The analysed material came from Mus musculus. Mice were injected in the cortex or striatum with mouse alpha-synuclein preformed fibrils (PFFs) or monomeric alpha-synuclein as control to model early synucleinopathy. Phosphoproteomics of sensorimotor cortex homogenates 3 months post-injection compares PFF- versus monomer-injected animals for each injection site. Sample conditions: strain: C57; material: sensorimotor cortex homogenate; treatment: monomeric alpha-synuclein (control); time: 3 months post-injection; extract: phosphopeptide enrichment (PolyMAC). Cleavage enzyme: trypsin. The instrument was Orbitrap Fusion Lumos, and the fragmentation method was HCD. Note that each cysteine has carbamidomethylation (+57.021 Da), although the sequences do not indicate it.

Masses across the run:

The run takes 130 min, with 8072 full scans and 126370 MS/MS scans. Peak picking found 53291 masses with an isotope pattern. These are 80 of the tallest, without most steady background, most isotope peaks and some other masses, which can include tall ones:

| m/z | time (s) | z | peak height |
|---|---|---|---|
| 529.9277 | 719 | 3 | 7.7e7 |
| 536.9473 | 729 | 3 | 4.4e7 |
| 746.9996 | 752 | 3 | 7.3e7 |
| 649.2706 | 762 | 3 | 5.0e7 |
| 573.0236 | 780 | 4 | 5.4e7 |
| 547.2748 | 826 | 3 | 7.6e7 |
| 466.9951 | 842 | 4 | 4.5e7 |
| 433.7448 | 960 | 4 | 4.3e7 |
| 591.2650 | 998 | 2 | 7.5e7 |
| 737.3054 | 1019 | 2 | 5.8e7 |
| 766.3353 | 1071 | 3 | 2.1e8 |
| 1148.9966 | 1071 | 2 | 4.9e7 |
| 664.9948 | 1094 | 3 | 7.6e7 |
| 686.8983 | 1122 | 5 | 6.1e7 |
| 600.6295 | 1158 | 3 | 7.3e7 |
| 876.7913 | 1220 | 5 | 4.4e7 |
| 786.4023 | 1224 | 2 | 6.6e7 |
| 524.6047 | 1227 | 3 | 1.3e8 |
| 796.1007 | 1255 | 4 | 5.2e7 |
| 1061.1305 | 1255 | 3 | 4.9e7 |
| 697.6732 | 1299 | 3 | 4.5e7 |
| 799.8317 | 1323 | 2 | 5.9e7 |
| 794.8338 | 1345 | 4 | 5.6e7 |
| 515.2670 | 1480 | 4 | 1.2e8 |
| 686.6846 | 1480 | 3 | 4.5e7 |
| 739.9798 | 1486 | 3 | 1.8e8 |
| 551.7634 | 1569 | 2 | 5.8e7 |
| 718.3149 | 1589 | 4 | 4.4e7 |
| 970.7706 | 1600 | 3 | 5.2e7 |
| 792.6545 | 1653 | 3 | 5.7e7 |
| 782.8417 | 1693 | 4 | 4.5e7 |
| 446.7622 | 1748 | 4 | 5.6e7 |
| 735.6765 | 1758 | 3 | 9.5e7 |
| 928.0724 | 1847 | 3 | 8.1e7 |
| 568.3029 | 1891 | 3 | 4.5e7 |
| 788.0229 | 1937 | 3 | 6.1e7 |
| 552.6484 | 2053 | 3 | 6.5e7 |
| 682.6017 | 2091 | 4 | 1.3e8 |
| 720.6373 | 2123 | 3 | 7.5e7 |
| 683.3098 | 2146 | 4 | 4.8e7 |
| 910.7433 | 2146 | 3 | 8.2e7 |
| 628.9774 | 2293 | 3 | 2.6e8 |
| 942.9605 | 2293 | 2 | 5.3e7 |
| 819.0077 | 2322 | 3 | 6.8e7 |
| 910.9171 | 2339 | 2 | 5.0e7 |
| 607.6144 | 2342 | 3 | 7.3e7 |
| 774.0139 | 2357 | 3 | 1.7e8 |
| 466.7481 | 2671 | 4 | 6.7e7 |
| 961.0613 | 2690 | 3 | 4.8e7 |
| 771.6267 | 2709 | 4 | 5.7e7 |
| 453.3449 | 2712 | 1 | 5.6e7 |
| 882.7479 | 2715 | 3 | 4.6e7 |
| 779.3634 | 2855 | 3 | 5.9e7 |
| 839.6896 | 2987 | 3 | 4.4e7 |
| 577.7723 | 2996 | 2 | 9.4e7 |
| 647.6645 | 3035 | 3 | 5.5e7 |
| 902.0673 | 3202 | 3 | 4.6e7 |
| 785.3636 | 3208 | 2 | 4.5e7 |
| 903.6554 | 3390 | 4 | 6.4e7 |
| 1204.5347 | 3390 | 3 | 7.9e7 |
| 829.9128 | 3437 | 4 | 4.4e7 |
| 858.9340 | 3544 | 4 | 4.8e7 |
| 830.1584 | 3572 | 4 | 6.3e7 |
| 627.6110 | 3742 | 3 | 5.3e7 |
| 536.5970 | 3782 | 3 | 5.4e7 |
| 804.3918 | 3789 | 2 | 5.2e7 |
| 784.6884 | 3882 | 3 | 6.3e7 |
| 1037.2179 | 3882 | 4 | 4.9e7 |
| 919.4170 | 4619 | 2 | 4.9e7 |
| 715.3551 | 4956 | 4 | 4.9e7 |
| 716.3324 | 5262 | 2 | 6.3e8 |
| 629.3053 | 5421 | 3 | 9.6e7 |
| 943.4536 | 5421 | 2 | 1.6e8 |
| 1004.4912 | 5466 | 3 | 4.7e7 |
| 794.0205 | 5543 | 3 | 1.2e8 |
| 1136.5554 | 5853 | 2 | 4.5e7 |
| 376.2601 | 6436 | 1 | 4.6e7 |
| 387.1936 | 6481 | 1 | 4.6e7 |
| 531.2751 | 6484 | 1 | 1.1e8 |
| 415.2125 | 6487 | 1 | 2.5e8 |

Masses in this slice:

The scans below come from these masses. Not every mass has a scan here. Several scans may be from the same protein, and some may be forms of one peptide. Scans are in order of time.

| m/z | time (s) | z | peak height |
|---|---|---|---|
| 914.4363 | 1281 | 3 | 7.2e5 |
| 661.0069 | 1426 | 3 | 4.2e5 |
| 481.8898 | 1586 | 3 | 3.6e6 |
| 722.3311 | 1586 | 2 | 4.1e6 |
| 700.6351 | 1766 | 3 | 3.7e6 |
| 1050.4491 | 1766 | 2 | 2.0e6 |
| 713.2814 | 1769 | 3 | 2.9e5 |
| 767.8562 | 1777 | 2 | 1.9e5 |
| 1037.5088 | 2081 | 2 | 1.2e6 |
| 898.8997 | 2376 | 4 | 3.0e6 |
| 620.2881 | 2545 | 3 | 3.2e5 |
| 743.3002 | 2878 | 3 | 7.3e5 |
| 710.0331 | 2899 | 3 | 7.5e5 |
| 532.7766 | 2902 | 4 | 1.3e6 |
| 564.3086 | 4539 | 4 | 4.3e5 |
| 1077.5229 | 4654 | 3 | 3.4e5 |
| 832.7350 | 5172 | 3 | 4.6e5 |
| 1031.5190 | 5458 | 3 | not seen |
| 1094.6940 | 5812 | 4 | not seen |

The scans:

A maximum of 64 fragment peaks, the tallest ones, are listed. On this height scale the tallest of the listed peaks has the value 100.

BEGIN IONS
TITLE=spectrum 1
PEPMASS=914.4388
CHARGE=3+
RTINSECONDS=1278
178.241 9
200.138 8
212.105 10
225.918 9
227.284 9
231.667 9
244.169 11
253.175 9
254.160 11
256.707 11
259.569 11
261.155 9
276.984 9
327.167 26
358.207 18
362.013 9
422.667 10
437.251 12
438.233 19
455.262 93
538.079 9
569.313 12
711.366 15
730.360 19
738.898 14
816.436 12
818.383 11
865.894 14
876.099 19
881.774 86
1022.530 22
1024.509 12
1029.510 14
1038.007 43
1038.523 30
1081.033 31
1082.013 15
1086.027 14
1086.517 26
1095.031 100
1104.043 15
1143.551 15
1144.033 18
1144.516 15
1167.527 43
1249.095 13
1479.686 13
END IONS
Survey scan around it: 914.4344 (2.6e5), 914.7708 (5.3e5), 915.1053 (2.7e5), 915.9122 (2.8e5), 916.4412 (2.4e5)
Peptide candidates:
1. RPNKQEESES(+79.97)PVDRPLTENPPNK, 70%
2. RPNKQEES(+79.97)ESPVDRPLTENPPNK, 15%
The fragments leave the site open.
Protein: SRSF protein kinase 1 (Srpk1, O70551)
Annotated peaks (first sequence):
261.155	y2 +NK
358.207	y3 +P
455.262	y4 +P
569.313	y5 +N
738.898	y13^2+
254.160	b2 +RP
1144.033	b19^2+
437.251	y4-H2O
438.233	y4-NH3
1167.527	b10-H3PO4
1038.007	b18-H3PO4^2+
1095.031	b19-H3PO4^2+
1143.551	b20-H3PO4^2+
1249.095	b22-H3PO4^2+
881.774	parent-H3PO4^3+
212.105	internal PN

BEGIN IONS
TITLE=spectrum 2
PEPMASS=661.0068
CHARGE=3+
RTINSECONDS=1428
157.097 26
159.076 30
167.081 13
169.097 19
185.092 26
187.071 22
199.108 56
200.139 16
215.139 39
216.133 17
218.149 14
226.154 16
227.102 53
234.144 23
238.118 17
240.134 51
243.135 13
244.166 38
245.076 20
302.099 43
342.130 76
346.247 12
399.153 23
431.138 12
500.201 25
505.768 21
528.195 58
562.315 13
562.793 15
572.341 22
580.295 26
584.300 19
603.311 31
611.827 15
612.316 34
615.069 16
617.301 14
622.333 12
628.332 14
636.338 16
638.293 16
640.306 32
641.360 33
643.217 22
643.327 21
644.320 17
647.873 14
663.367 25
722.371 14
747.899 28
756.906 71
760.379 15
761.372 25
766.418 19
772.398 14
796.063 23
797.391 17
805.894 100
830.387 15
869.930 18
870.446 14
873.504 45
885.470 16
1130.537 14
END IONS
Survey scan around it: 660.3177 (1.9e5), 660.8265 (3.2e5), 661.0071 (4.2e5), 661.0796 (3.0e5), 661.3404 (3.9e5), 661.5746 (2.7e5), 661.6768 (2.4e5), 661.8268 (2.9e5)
Peptide candidates:
1. LEKPETRSS(+79.97)PITVQTSK, 70%
2. LEKPETRS(+79.97)SPITVQTSK, 15%
The fragments leave the site open.
Protein: Integrator complex subunit 12 (Ints12, Q9D168)
Annotated peaks (first sequence):
234.144	y2 +SK
562.315	y5 +VQT
663.367	y6 +T
873.504	y8 +PI
805.894	y14^2+
869.930	y15^2+ +K
243.135	b2 +LE
216.133	y2-H2O
756.906	y14-H3PO4^2+
797.391	y14-NH3^2+
885.470	y16-H3PO4^2+
580.295	b5-NH3
505.768	b9-H3PO4^2+
215.139	a2

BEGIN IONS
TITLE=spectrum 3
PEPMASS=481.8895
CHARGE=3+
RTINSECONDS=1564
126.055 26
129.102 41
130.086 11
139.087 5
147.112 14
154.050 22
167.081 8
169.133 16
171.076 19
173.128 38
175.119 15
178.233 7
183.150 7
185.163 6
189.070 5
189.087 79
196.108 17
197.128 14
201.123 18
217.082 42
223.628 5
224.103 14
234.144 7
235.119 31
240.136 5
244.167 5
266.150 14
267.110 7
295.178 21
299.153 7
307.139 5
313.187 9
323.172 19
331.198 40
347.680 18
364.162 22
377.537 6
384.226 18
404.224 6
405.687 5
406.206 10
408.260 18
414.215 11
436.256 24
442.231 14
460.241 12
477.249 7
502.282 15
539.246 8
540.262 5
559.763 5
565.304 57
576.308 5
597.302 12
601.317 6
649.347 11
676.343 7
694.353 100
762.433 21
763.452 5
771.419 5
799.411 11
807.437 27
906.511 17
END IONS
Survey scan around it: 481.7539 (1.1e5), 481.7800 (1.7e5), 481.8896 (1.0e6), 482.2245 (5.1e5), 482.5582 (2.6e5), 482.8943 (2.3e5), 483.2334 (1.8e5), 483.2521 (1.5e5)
Peptide candidates:
1. SEGS(+79.97)PVLPHEPSK, 99%
Protein: Traf2 and NCK-interacting protein kinase (Tnik, P83510)
Annotated peaks:
147.112	y1 +K
234.144	y2 +S
331.198	y3 +P
460.241	y4 +E
597.302	y5 +H
299.153	y5^2+
694.353	y6 +P
347.680	y6^2+
807.437	y7 +L
404.224	y7^2+
906.511	y8 +V
502.282	y9^2+ +P
217.082	b2 +SE
129.102	y1-H2O
130.086	y1-NH3
313.187	y3-H2O
442.231	y4-H2O
676.343	y6-H2O
565.304	y11-H3PO4^2+
539.246	b6-H3PO4
189.087	a2
169.133	internal PV-CO
197.128	internal PV
235.119	internal PH
267.110	internal HE
364.162	internal PHE
477.249	internal LPHE

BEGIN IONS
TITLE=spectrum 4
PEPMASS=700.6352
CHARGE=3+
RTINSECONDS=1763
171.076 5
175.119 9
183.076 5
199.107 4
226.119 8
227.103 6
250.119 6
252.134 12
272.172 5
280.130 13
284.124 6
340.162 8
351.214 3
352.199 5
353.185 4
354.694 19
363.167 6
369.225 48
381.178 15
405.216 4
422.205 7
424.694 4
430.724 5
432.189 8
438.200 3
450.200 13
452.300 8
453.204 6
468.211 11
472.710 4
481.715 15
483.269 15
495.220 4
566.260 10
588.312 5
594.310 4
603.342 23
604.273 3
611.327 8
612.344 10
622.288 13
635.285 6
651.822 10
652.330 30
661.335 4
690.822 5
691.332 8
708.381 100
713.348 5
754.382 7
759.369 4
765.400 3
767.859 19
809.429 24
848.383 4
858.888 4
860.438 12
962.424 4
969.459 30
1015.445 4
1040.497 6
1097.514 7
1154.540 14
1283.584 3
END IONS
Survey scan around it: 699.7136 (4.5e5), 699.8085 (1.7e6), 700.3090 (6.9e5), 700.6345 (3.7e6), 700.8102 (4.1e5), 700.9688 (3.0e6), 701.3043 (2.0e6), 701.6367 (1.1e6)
Peptide candidates:
1. (+42.01)-AS(+79.97)PTSPGPEGGACTPQNPPR, 90%
2. (+42.01)-ASPTS(+79.97)PGPEGGACTPQNPPR, 5%
The fragments leave the site open.
Protein: Isoform 2 of Ankyrin-2 (Ank2, Q8C8R3-2)
Annotated peaks (first sequence):
175.119	y1 +R
272.172	y2 +P
369.225	y3 +P
483.269	y4 +N
611.327	y5 +Q
708.381	y6 +P
354.694	y6^2+
809.429	y7 +T
405.216	y7^2+
969.459	y8 +C
1040.497	y9 +A
1097.514	y10 +G
1154.540	y11 +G
1283.584	y12 +E
690.822	y13^2+ +P
767.859	y15^2+ +PG
351.214	y3-H2O
352.199	y3-NH3
183.076	b2-H3PO4
280.130	b3-H3PO4
381.178	b4-H3PO4
468.211	b5-H3PO4
622.288	b7-H3PO4
848.383	b9-H3PO4
962.424	b11-H3PO4
199.107	internal PT
226.119	internal PQ
227.103	internal PE
252.134	internal PGP
284.124	internal GPE
340.162	internal PQN
438.200	internal PGPEG
495.220	internal PGPEGG

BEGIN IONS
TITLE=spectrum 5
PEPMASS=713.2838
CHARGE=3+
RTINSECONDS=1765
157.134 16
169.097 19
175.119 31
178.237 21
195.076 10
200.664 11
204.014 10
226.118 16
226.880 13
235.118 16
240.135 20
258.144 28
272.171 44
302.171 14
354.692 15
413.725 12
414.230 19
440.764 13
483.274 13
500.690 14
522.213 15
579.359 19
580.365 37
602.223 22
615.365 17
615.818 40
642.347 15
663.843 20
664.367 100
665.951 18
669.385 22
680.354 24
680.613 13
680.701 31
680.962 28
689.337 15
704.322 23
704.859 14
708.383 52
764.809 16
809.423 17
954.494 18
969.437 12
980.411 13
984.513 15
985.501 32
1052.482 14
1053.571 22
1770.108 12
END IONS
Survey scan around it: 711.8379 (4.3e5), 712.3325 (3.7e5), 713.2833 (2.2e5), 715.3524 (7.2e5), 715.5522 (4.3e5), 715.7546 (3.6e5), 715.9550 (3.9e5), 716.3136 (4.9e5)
Compared with scan 4, this peptide measures about 37.95 Da heavier. The peaks in common include that scan's y1, y2, y4, y6, y6^2+ and y7.
Peptide candidates:
1. AS(+79.97)PTS(+79.97)PGPEGGACTPQNPPR, 65%
2. ASPT(+79.97)S(+79.97)PGPEGGACTPQNPPR, 15%
3. AS(+79.97)PT(+79.97)SPGPEGGACTPQNPPR, 10%
The fragments leave the site open.
Protein: Isoform 2 of Ankyrin-2 (Ank2, Q8C8R3-2)
Annotated peaks (first sequence):
175.119	y1 +R
272.171	y2 +P
483.274	y4 +NP
708.383	y6 +PQ
354.692	y6^2+
809.423	y7 +T

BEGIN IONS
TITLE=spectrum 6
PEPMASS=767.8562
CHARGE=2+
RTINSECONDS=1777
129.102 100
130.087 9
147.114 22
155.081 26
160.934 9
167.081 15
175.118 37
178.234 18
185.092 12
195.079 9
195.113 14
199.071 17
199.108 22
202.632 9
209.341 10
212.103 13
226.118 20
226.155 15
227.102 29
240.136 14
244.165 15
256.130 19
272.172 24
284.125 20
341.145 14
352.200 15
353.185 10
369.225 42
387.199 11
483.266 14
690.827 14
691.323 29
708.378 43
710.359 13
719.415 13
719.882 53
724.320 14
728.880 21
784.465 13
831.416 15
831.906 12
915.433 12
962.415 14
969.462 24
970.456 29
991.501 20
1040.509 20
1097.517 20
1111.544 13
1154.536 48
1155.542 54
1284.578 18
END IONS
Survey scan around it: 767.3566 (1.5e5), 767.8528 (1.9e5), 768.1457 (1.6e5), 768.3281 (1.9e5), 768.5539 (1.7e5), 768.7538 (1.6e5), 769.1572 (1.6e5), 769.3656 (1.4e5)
Against scan 4, the neutral mass is about 565.19 Da lighter. Shared peaks include that scan's y2, y3, y4, y6, y8, y10, y11 and y13^2+.
Peptide candidates:
1. PGPEGGACTPQNPPR, 99%
Protein: Isoform 2 of Ankyrin-2 (Ank2, Q8C8R3-2)
Annotated peaks:
175.118	y1 +R
272.172	y2 +P
369.225	y3 +P
483.266	y4 +N
708.378	y6 +PQ
969.462	y8 +CT
1097.517	y10 +GA
1154.536	y11 +G
690.827	y13^2+ +PE
155.081	b2 +PG
352.200	y3-NH3
284.125	internal GPE
341.145	internal GPEG
1155.542	y11 isotope

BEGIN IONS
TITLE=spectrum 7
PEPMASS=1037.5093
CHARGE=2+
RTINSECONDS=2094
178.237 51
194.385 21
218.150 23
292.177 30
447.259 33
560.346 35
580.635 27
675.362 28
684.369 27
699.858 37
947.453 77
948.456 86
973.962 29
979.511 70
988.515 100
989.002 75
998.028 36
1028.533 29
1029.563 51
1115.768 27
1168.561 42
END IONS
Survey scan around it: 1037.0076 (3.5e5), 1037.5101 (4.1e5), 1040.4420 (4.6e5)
Peptide candidates:
1. RYPSSISSS(+79.97)PQKDLTQAK with an M+1 precursor, 30%
2. RYPS(+79.97)SISSSPQKDLTQAK with an M+1 precursor, 20%
3. RYPSS(+79.97)ISSSPQKDLTQAK with an M+1 precursor, 15%
4. RYPSSIS(+79.97)SSPQKDLTQAK with an M+1 precursor, 10%
The fragments leave the site open.
Protein: Ubiquitin-associated protein 2-like (Ubap2l, Q80X50), if the peptide is right
Annotated peaks (first sequence):
218.150	y2 +AK
447.259	y4 +TQ
560.346	y5 +L
675.362	y6 +D
947.453	b9-H3PO4
292.177	a2
948.456	b9-H3PO4 isotope

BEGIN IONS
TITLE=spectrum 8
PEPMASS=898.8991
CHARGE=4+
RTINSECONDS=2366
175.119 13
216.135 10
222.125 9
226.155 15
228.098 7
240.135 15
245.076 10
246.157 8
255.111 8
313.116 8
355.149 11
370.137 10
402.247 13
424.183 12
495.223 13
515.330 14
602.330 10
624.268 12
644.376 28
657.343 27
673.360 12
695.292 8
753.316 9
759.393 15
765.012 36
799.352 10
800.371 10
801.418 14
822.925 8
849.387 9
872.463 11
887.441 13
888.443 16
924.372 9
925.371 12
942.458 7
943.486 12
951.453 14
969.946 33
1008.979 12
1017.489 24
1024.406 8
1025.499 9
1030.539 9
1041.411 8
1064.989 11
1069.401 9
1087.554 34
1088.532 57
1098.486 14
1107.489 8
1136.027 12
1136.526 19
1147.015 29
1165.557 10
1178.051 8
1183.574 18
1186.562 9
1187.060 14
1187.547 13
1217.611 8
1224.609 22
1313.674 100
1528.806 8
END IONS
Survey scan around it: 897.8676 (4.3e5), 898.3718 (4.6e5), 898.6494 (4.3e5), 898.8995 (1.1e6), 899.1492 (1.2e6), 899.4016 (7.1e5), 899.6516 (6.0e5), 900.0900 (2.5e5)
Peptide candidates:
1. GTPSGTPATS(+79.97)PPPAPPCPQDDCVHGSAAQASATAPR with an M+1 precursor, 35%
2. GTPSGT(+79.97)PATSPPPAPPCPQDDCVHGSAAQASATAPR with an M+1 precursor, 25%
3. GT(+79.97)PSGTPATSPPPAPPCPQDDCVHGSAAQASATAPR with an M+1 precursor, 20%
4. GTPS(+79.97)GTPATSPPPAPPCPQDDCVHGSAAQASATAPR with an M+1 precursor, 10%
The fragments leave the site open.
Protein: Hamartin (Tsc1, Q9EP53)
Annotated peaks (first sequence):
175.119	y1 +R
602.330	y6
673.360	y7 +A
801.418	y8 +Q
872.463	y9 +A
943.486	y10 +A
1030.539	y11 +S
1087.554	y12 +G
1224.609	y13 +H
969.946	y19^2+
1098.486	y21^2+ +PC
1147.015	y22^2+ +P
765.012	y22^3+

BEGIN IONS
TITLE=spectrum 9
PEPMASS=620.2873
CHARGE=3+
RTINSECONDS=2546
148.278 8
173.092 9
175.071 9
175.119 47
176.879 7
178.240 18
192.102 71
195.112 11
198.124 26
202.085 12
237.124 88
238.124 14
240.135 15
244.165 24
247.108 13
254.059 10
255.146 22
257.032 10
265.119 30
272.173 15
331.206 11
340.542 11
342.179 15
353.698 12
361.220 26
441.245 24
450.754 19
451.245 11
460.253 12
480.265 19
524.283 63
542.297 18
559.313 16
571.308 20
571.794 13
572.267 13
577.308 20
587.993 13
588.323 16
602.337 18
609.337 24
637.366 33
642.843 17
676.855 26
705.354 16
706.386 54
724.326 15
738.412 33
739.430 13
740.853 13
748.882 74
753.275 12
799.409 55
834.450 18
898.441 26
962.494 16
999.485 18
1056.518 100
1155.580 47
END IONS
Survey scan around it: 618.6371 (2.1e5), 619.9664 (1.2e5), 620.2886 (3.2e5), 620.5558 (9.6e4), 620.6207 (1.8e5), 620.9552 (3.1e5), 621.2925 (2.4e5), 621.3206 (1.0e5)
Peptide candidates:
1. YTSGS(+79.97)KVGTCTLYSVR, 75%
2. YTS(+79.97)GSKVGTCTLYSVR, 25%
The fragments leave the site open.
Protein: Phospholipase D2 (Pld2, P97813)
Annotated peaks (first sequence):
175.119	y1 +R
361.220	y3 +SV
524.283	y4 +Y
637.366	y5 +L
738.412	y6 +T
898.441	y7 +C
999.485	y8 +T
1056.518	y9 +G
1155.580	y10 +V
265.119	b2 +YT
676.855	y12-H3PO4^2+
748.882	y14-H3PO4^2+
799.409	y15-H3PO4^2+
247.108	b2-H2O
705.354	b7-H3PO4
237.124	a2

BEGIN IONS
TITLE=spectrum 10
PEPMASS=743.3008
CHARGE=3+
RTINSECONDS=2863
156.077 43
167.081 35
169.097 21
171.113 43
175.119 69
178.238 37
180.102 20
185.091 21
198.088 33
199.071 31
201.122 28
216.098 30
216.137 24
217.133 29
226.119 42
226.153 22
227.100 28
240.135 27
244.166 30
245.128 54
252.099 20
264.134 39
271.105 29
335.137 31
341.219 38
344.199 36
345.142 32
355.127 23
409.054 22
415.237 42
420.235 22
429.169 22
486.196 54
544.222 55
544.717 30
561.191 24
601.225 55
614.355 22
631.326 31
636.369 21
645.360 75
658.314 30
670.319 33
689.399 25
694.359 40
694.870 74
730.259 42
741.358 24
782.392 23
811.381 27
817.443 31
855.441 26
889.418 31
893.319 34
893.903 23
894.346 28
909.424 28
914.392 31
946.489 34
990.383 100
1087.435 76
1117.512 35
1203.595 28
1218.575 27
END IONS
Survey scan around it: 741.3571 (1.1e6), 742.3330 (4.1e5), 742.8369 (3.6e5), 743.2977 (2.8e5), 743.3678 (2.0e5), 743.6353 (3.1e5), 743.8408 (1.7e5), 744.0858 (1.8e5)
Peptide candidates:
1. QSEPFVASQS(+79.97)PPYEDGSADH, 70%
2. QSEPFVAS(+79.97)QSPPYEDGSADH, 25%
The fragments leave the site open.
Protein: Potassium channel subfamily K member 1 (Kcnk1, O08581)
Annotated peaks (first sequence):
156.077	y1 +H
271.105	y2 +D
429.169	y4 +SA
486.196	y5 +G
601.225	y6 +D
730.259	y7 +E
893.319	y8 +Y
990.383	y9 +P
1087.435	y10 +P
544.222	y10^2+
216.098	b2 +QS
345.142	b3 +E
198.088	b2-H2O
199.071	b2-NH3
670.319	b6-H2O
741.358	b7-H2O
344.199	internal PFV
415.237	internal PFVA

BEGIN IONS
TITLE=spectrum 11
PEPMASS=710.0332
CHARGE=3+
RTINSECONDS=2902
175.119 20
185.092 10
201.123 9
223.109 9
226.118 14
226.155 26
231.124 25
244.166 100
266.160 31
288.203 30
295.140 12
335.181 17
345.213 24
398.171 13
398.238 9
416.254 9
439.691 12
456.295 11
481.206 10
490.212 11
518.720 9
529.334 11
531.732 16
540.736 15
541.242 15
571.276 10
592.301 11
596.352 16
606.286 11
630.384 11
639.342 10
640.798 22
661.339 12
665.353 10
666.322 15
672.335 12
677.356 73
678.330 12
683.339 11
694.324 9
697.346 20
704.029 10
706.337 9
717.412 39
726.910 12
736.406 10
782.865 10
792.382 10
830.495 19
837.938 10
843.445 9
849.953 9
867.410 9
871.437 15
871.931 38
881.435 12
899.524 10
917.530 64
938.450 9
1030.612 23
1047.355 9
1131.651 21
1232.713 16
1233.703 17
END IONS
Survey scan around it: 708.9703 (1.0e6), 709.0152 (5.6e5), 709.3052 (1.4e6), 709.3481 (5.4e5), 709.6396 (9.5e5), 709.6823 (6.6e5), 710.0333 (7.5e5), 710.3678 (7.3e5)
Peptide candidates:
1. KHS(+79.97)PQHTTTLSLSTLATPK, 99%
Protein: Ephrin-B2 (Efnb2, P52800)
Annotated peaks:
244.166	y2 +PK
345.213	y3 +T
416.254	y4 +A
529.334	y5 +L
630.384	y6 +T
717.412	y7 +S
830.495	y8 +L
917.530	y9 +S
1030.612	y10 +L
1131.651	y11 +T
1232.713	y12 +T
266.160	b2 +KH
398.171	b6^2+
606.286	b10^2+
706.337	b12^2+ +SL
226.155	y2-H2O
398.238	y4-H2O
899.524	y9-H2O
726.910	y14-H2O^2+
335.181	b3-H3PO4
697.346	b6-H3PO4
439.691	b7-H2O^2+
490.212	b8-H2O^2+
540.736	b9-H2O^2+
640.798	b11-H2O^2+
843.445	b16-H3PO4^2+
704.029	parent-H2O^3+
201.123	internal LS
226.118	internal PQ
666.322	internal PQHTTT
541.242	b9-H2O^2+ isotope

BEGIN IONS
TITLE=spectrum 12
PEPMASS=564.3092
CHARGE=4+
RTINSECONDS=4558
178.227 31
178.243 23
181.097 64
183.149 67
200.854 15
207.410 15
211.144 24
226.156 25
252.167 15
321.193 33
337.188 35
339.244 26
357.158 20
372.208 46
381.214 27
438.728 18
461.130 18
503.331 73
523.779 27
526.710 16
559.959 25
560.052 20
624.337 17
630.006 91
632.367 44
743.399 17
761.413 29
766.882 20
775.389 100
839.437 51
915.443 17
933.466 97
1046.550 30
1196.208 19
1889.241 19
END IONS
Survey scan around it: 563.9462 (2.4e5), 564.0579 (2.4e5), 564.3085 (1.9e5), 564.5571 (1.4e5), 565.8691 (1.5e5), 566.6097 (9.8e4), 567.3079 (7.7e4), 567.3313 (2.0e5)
Peptide candidates:
1. YVRRDADGLLFDTAWTLLK with an M+1 precursor, 45%
Protein: Centromere protein U (Cenpu, A0A1B0GS54), if the peptide is right
Annotated peaks:
761.413	b6
381.214	b6^2+
438.728	b7^2+ +D
933.466	b8 +G
1046.550	b9 +L
523.779	b9^2+
743.399	b6-H2O
372.208	b6-H2O^2+
915.443	b8-H2O

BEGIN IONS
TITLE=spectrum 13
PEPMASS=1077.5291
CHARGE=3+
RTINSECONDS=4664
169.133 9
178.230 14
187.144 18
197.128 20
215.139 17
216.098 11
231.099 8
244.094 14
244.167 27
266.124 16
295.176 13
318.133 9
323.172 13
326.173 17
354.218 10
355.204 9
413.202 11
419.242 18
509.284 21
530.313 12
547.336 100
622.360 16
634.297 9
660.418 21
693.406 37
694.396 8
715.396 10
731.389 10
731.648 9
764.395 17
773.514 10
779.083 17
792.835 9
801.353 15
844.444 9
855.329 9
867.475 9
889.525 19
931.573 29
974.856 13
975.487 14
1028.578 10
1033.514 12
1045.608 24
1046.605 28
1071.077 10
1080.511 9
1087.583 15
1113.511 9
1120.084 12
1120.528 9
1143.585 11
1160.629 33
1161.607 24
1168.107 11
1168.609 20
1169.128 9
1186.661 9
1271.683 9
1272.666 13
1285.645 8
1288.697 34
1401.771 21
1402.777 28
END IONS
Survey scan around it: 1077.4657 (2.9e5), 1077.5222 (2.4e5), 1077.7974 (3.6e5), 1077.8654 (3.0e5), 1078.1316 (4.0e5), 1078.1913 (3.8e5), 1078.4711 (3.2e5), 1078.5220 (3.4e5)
Peptide candidates:
1. PGPTQTLS(+79.97)PNGENNNDIIQDNGTIIPFRK, 55%
2. PGPTQT(+79.97)LSPNGENNNDIIQDNGTIIPFRK, 20%
3. PGPT(+79.97)QTLSPNGENNNDIIQDNGTIIPFRK, 10%
The fragments leave the site open.
Protein: Microtubule-associated protein RP/EB family member 2 (Mapre2, Q8R001)
Annotated peaks (first sequence):
547.336	y4
660.418	y5 +I
773.514	y6 +I
931.573	y8 +GT
1045.608	y9 +N
1160.629	y10 +D
1288.697	y11 +Q
1401.771	y12 +I
530.313	y4-NH3
1028.578	y9-NH3
1271.683	y11-NH3
764.395	b8-H3PO4
975.487	b10-H3PO4
1046.605	y9 isotope
1402.777	y12 isotope

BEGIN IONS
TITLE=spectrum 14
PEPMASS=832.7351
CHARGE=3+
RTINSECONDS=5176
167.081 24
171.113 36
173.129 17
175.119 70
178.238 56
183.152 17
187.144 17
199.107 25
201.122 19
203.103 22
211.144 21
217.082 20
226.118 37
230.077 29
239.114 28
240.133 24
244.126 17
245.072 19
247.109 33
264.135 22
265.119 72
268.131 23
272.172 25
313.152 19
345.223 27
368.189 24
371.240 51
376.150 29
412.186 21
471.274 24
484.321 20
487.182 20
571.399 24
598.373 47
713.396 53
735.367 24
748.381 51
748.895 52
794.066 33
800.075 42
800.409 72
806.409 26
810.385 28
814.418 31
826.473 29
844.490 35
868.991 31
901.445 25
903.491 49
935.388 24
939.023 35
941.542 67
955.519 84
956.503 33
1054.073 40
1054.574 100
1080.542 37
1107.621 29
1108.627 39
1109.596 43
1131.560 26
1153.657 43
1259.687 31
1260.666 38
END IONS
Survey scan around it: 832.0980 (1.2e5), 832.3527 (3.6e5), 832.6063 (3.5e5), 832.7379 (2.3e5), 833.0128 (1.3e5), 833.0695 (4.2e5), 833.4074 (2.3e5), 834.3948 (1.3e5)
Peptide candidates:
1. EYTEAS(+79.97)PLEDKVVELDNIPVR, 75%
2. EYT(+79.97)EASPLEDKVVELDNIPVR, 10%
The fragments leave the site open.
Protein: Intermembrane lipid transfer protein VPS13A (Vps13a, Q5H8C4)
Annotated peaks (first sequence):
175.119	y1 +R
371.240	y3 +PV
484.321	y4 +I
598.373	y5 +N
713.396	y6 +D
826.473	y7 +L
955.519	y8 +E
1054.574	y9 +V
1153.657	y10 +V
735.367	y19^3+
376.150	b3-H2O
265.119	a2
800.075	parent-H3PO4^3+
800.409	parent-H3PO4^3+ isotope

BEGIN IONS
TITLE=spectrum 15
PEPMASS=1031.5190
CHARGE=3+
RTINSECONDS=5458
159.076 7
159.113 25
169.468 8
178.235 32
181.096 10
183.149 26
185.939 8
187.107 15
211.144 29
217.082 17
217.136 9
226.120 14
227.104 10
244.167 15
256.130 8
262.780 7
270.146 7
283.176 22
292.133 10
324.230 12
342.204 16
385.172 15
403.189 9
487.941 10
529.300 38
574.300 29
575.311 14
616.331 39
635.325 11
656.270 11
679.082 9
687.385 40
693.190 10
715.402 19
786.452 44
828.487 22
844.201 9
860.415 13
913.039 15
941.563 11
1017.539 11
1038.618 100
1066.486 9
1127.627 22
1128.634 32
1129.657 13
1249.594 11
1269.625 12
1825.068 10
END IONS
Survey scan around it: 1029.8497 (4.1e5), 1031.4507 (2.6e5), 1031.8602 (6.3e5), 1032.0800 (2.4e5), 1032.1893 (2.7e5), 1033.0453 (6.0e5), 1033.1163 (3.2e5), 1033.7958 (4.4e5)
Peptide candidates:
1. SVSEINSDDELPGKGY(+79.97)ALVPIIVSPSTPK, 55%
2. SVSEINS(+79.97)DDELPGKGYALVPIIVSPSTPK, 30%
The fragments leave the site open.
Protein: TATA element modulatory factor (Tmf1, B9EKI3)
Annotated peaks (first sequence):
244.167	y2 +PK
529.300	y5 +PST
616.331	y6 +S
715.402	y7 +V
828.487	y8 +I
941.563	y9 +I
1038.618	y10 +P
187.107	b2 +SV
403.189	b4 +SE
256.130	b3-H2O
385.172	b4-H2O
159.113	a2
283.176	internal PGK
324.230	internal PII

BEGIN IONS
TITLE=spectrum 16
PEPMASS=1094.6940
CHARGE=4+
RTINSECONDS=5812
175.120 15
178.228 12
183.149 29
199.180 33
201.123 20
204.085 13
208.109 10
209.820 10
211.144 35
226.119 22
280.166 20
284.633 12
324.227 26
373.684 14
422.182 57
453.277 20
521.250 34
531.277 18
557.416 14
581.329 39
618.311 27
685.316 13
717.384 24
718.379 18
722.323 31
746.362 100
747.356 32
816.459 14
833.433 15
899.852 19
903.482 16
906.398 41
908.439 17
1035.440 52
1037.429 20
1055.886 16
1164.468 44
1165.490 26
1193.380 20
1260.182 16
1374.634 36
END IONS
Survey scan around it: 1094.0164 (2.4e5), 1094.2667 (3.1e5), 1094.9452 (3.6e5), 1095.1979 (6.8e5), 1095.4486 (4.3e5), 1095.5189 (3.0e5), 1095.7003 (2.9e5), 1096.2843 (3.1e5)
Peptide candidates:
1. LIPLLEQPVT(+79.97)EDDS(+79.97)EEEFFDAPCS(+79.97)PLEECPQVSCR, 60%
Protein: Intermembrane lipid transfer protein VPS13A (Vps13a, Q5H8C4), if the peptide is right
Annotated peaks:
175.120	y1 +R
422.182	y3 +SC
521.250	y4 +V
746.362	y6 +PQ
373.684	y6^2+
906.398	y7 +C
1035.440	y8 +E
1164.468	y9 +E
1374.634	y11 +PL
899.852	y14^2+ +PCS(+79.97)
324.227	b3 +LIP
722.323	y12-H3PO4^2+
199.180	a2
183.149	internal IP-CO
211.144	internal IP
226.119	internal QP
581.329	internal PLLEQ

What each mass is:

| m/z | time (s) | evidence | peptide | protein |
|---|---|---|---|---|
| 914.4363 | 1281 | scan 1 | RPNKQEESES(+79.97)PVDRPLTENPPNK (site uncertain) | Srpk1 |
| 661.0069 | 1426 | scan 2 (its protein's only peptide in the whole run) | LEKPETRSS(+79.97)PITVQTSK (site uncertain) | Ints12 (rests on one peptide) |
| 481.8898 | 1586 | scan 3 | SEGS(+79.97)PVLPHEPSK | Tnik |
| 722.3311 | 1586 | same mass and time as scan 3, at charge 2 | SEGS(+79.97)PVLPHEPSK | Tnik |
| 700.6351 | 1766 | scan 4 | (+42.01)-AS(+79.97)PTSPGPEGGACTPQNPPR (site uncertain) | Ank2 |
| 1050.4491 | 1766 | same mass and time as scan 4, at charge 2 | (+42.01)-AS(+79.97)PTSPGPEGGACTPQNPPR (site uncertain) | Ank2 |
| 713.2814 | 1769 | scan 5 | AS(+79.97)PTS(+79.97)PGPEGGACTPQNPPR (site uncertain) | Ank2 |
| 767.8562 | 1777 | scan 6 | PGPEGGACTPQNPPR | Ank2 |
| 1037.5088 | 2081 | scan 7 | RYPSSISSS(+79.97)PQKDLTQAK with an M+1 precursor (only a guess) | Ubap2l, if the peptide is right |
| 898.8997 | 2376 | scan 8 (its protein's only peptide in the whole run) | GTPSGTPATS(+79.97)PPPAPPCPQDDCVHGSAAQASATAPR with an M+1 precursor (site uncertain) | Tsc1 (rests on one peptide) |
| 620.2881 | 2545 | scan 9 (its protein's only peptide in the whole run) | YTSGS(+79.97)KVGTCTLYSVR (site uncertain) | Pld2 (rests on one peptide) |
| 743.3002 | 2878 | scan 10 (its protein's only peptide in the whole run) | QSEPFVASQS(+79.97)PPYEDGSADH (site uncertain) | Kcnk1 (rests on one peptide) |
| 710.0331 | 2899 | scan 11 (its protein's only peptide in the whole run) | KHS(+79.97)PQHTTTLSLSTLATPK | Efnb2 (rests on one peptide) |
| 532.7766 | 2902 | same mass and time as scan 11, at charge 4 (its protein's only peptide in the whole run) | KHS(+79.97)PQHTTTLSLSTLATPK | Efnb2 (rests on one peptide) |
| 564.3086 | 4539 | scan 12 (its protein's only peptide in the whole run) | YVRRDADGLLFDTAWTLLK with an M+1 precursor (only a guess) | Cenpu, if the peptide is right (rests on one peptide) |
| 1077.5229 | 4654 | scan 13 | PGPTQTLS(+79.97)PNGENNNDIIQDNGTIIPFRK (site uncertain) | Mapre2 |
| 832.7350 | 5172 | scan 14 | EYTEAS(+79.97)PLEDKVVELDNIPVR (site uncertain) | Vps13a |
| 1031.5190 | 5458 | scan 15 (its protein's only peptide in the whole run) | SVSEINSDDELPGKGY(+79.97)ALVPIIVSPSTPK (site uncertain) | Tmf1 (rests on one peptide) |
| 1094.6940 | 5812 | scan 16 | LIPLLEQPVT(+79.97)EDDS(+79.97)EEEFFDAPCS(+79.97)PLEECPQVSCR (uncertain) | Vps13a, if the peptide is right |

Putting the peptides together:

- Scans 4, 5 and 6: 2 peptides of Isoform 2 of Ankyrin-2 (Ank2, Q8C8R3-2). These scans cover residues 2-21 of its 3926 residues.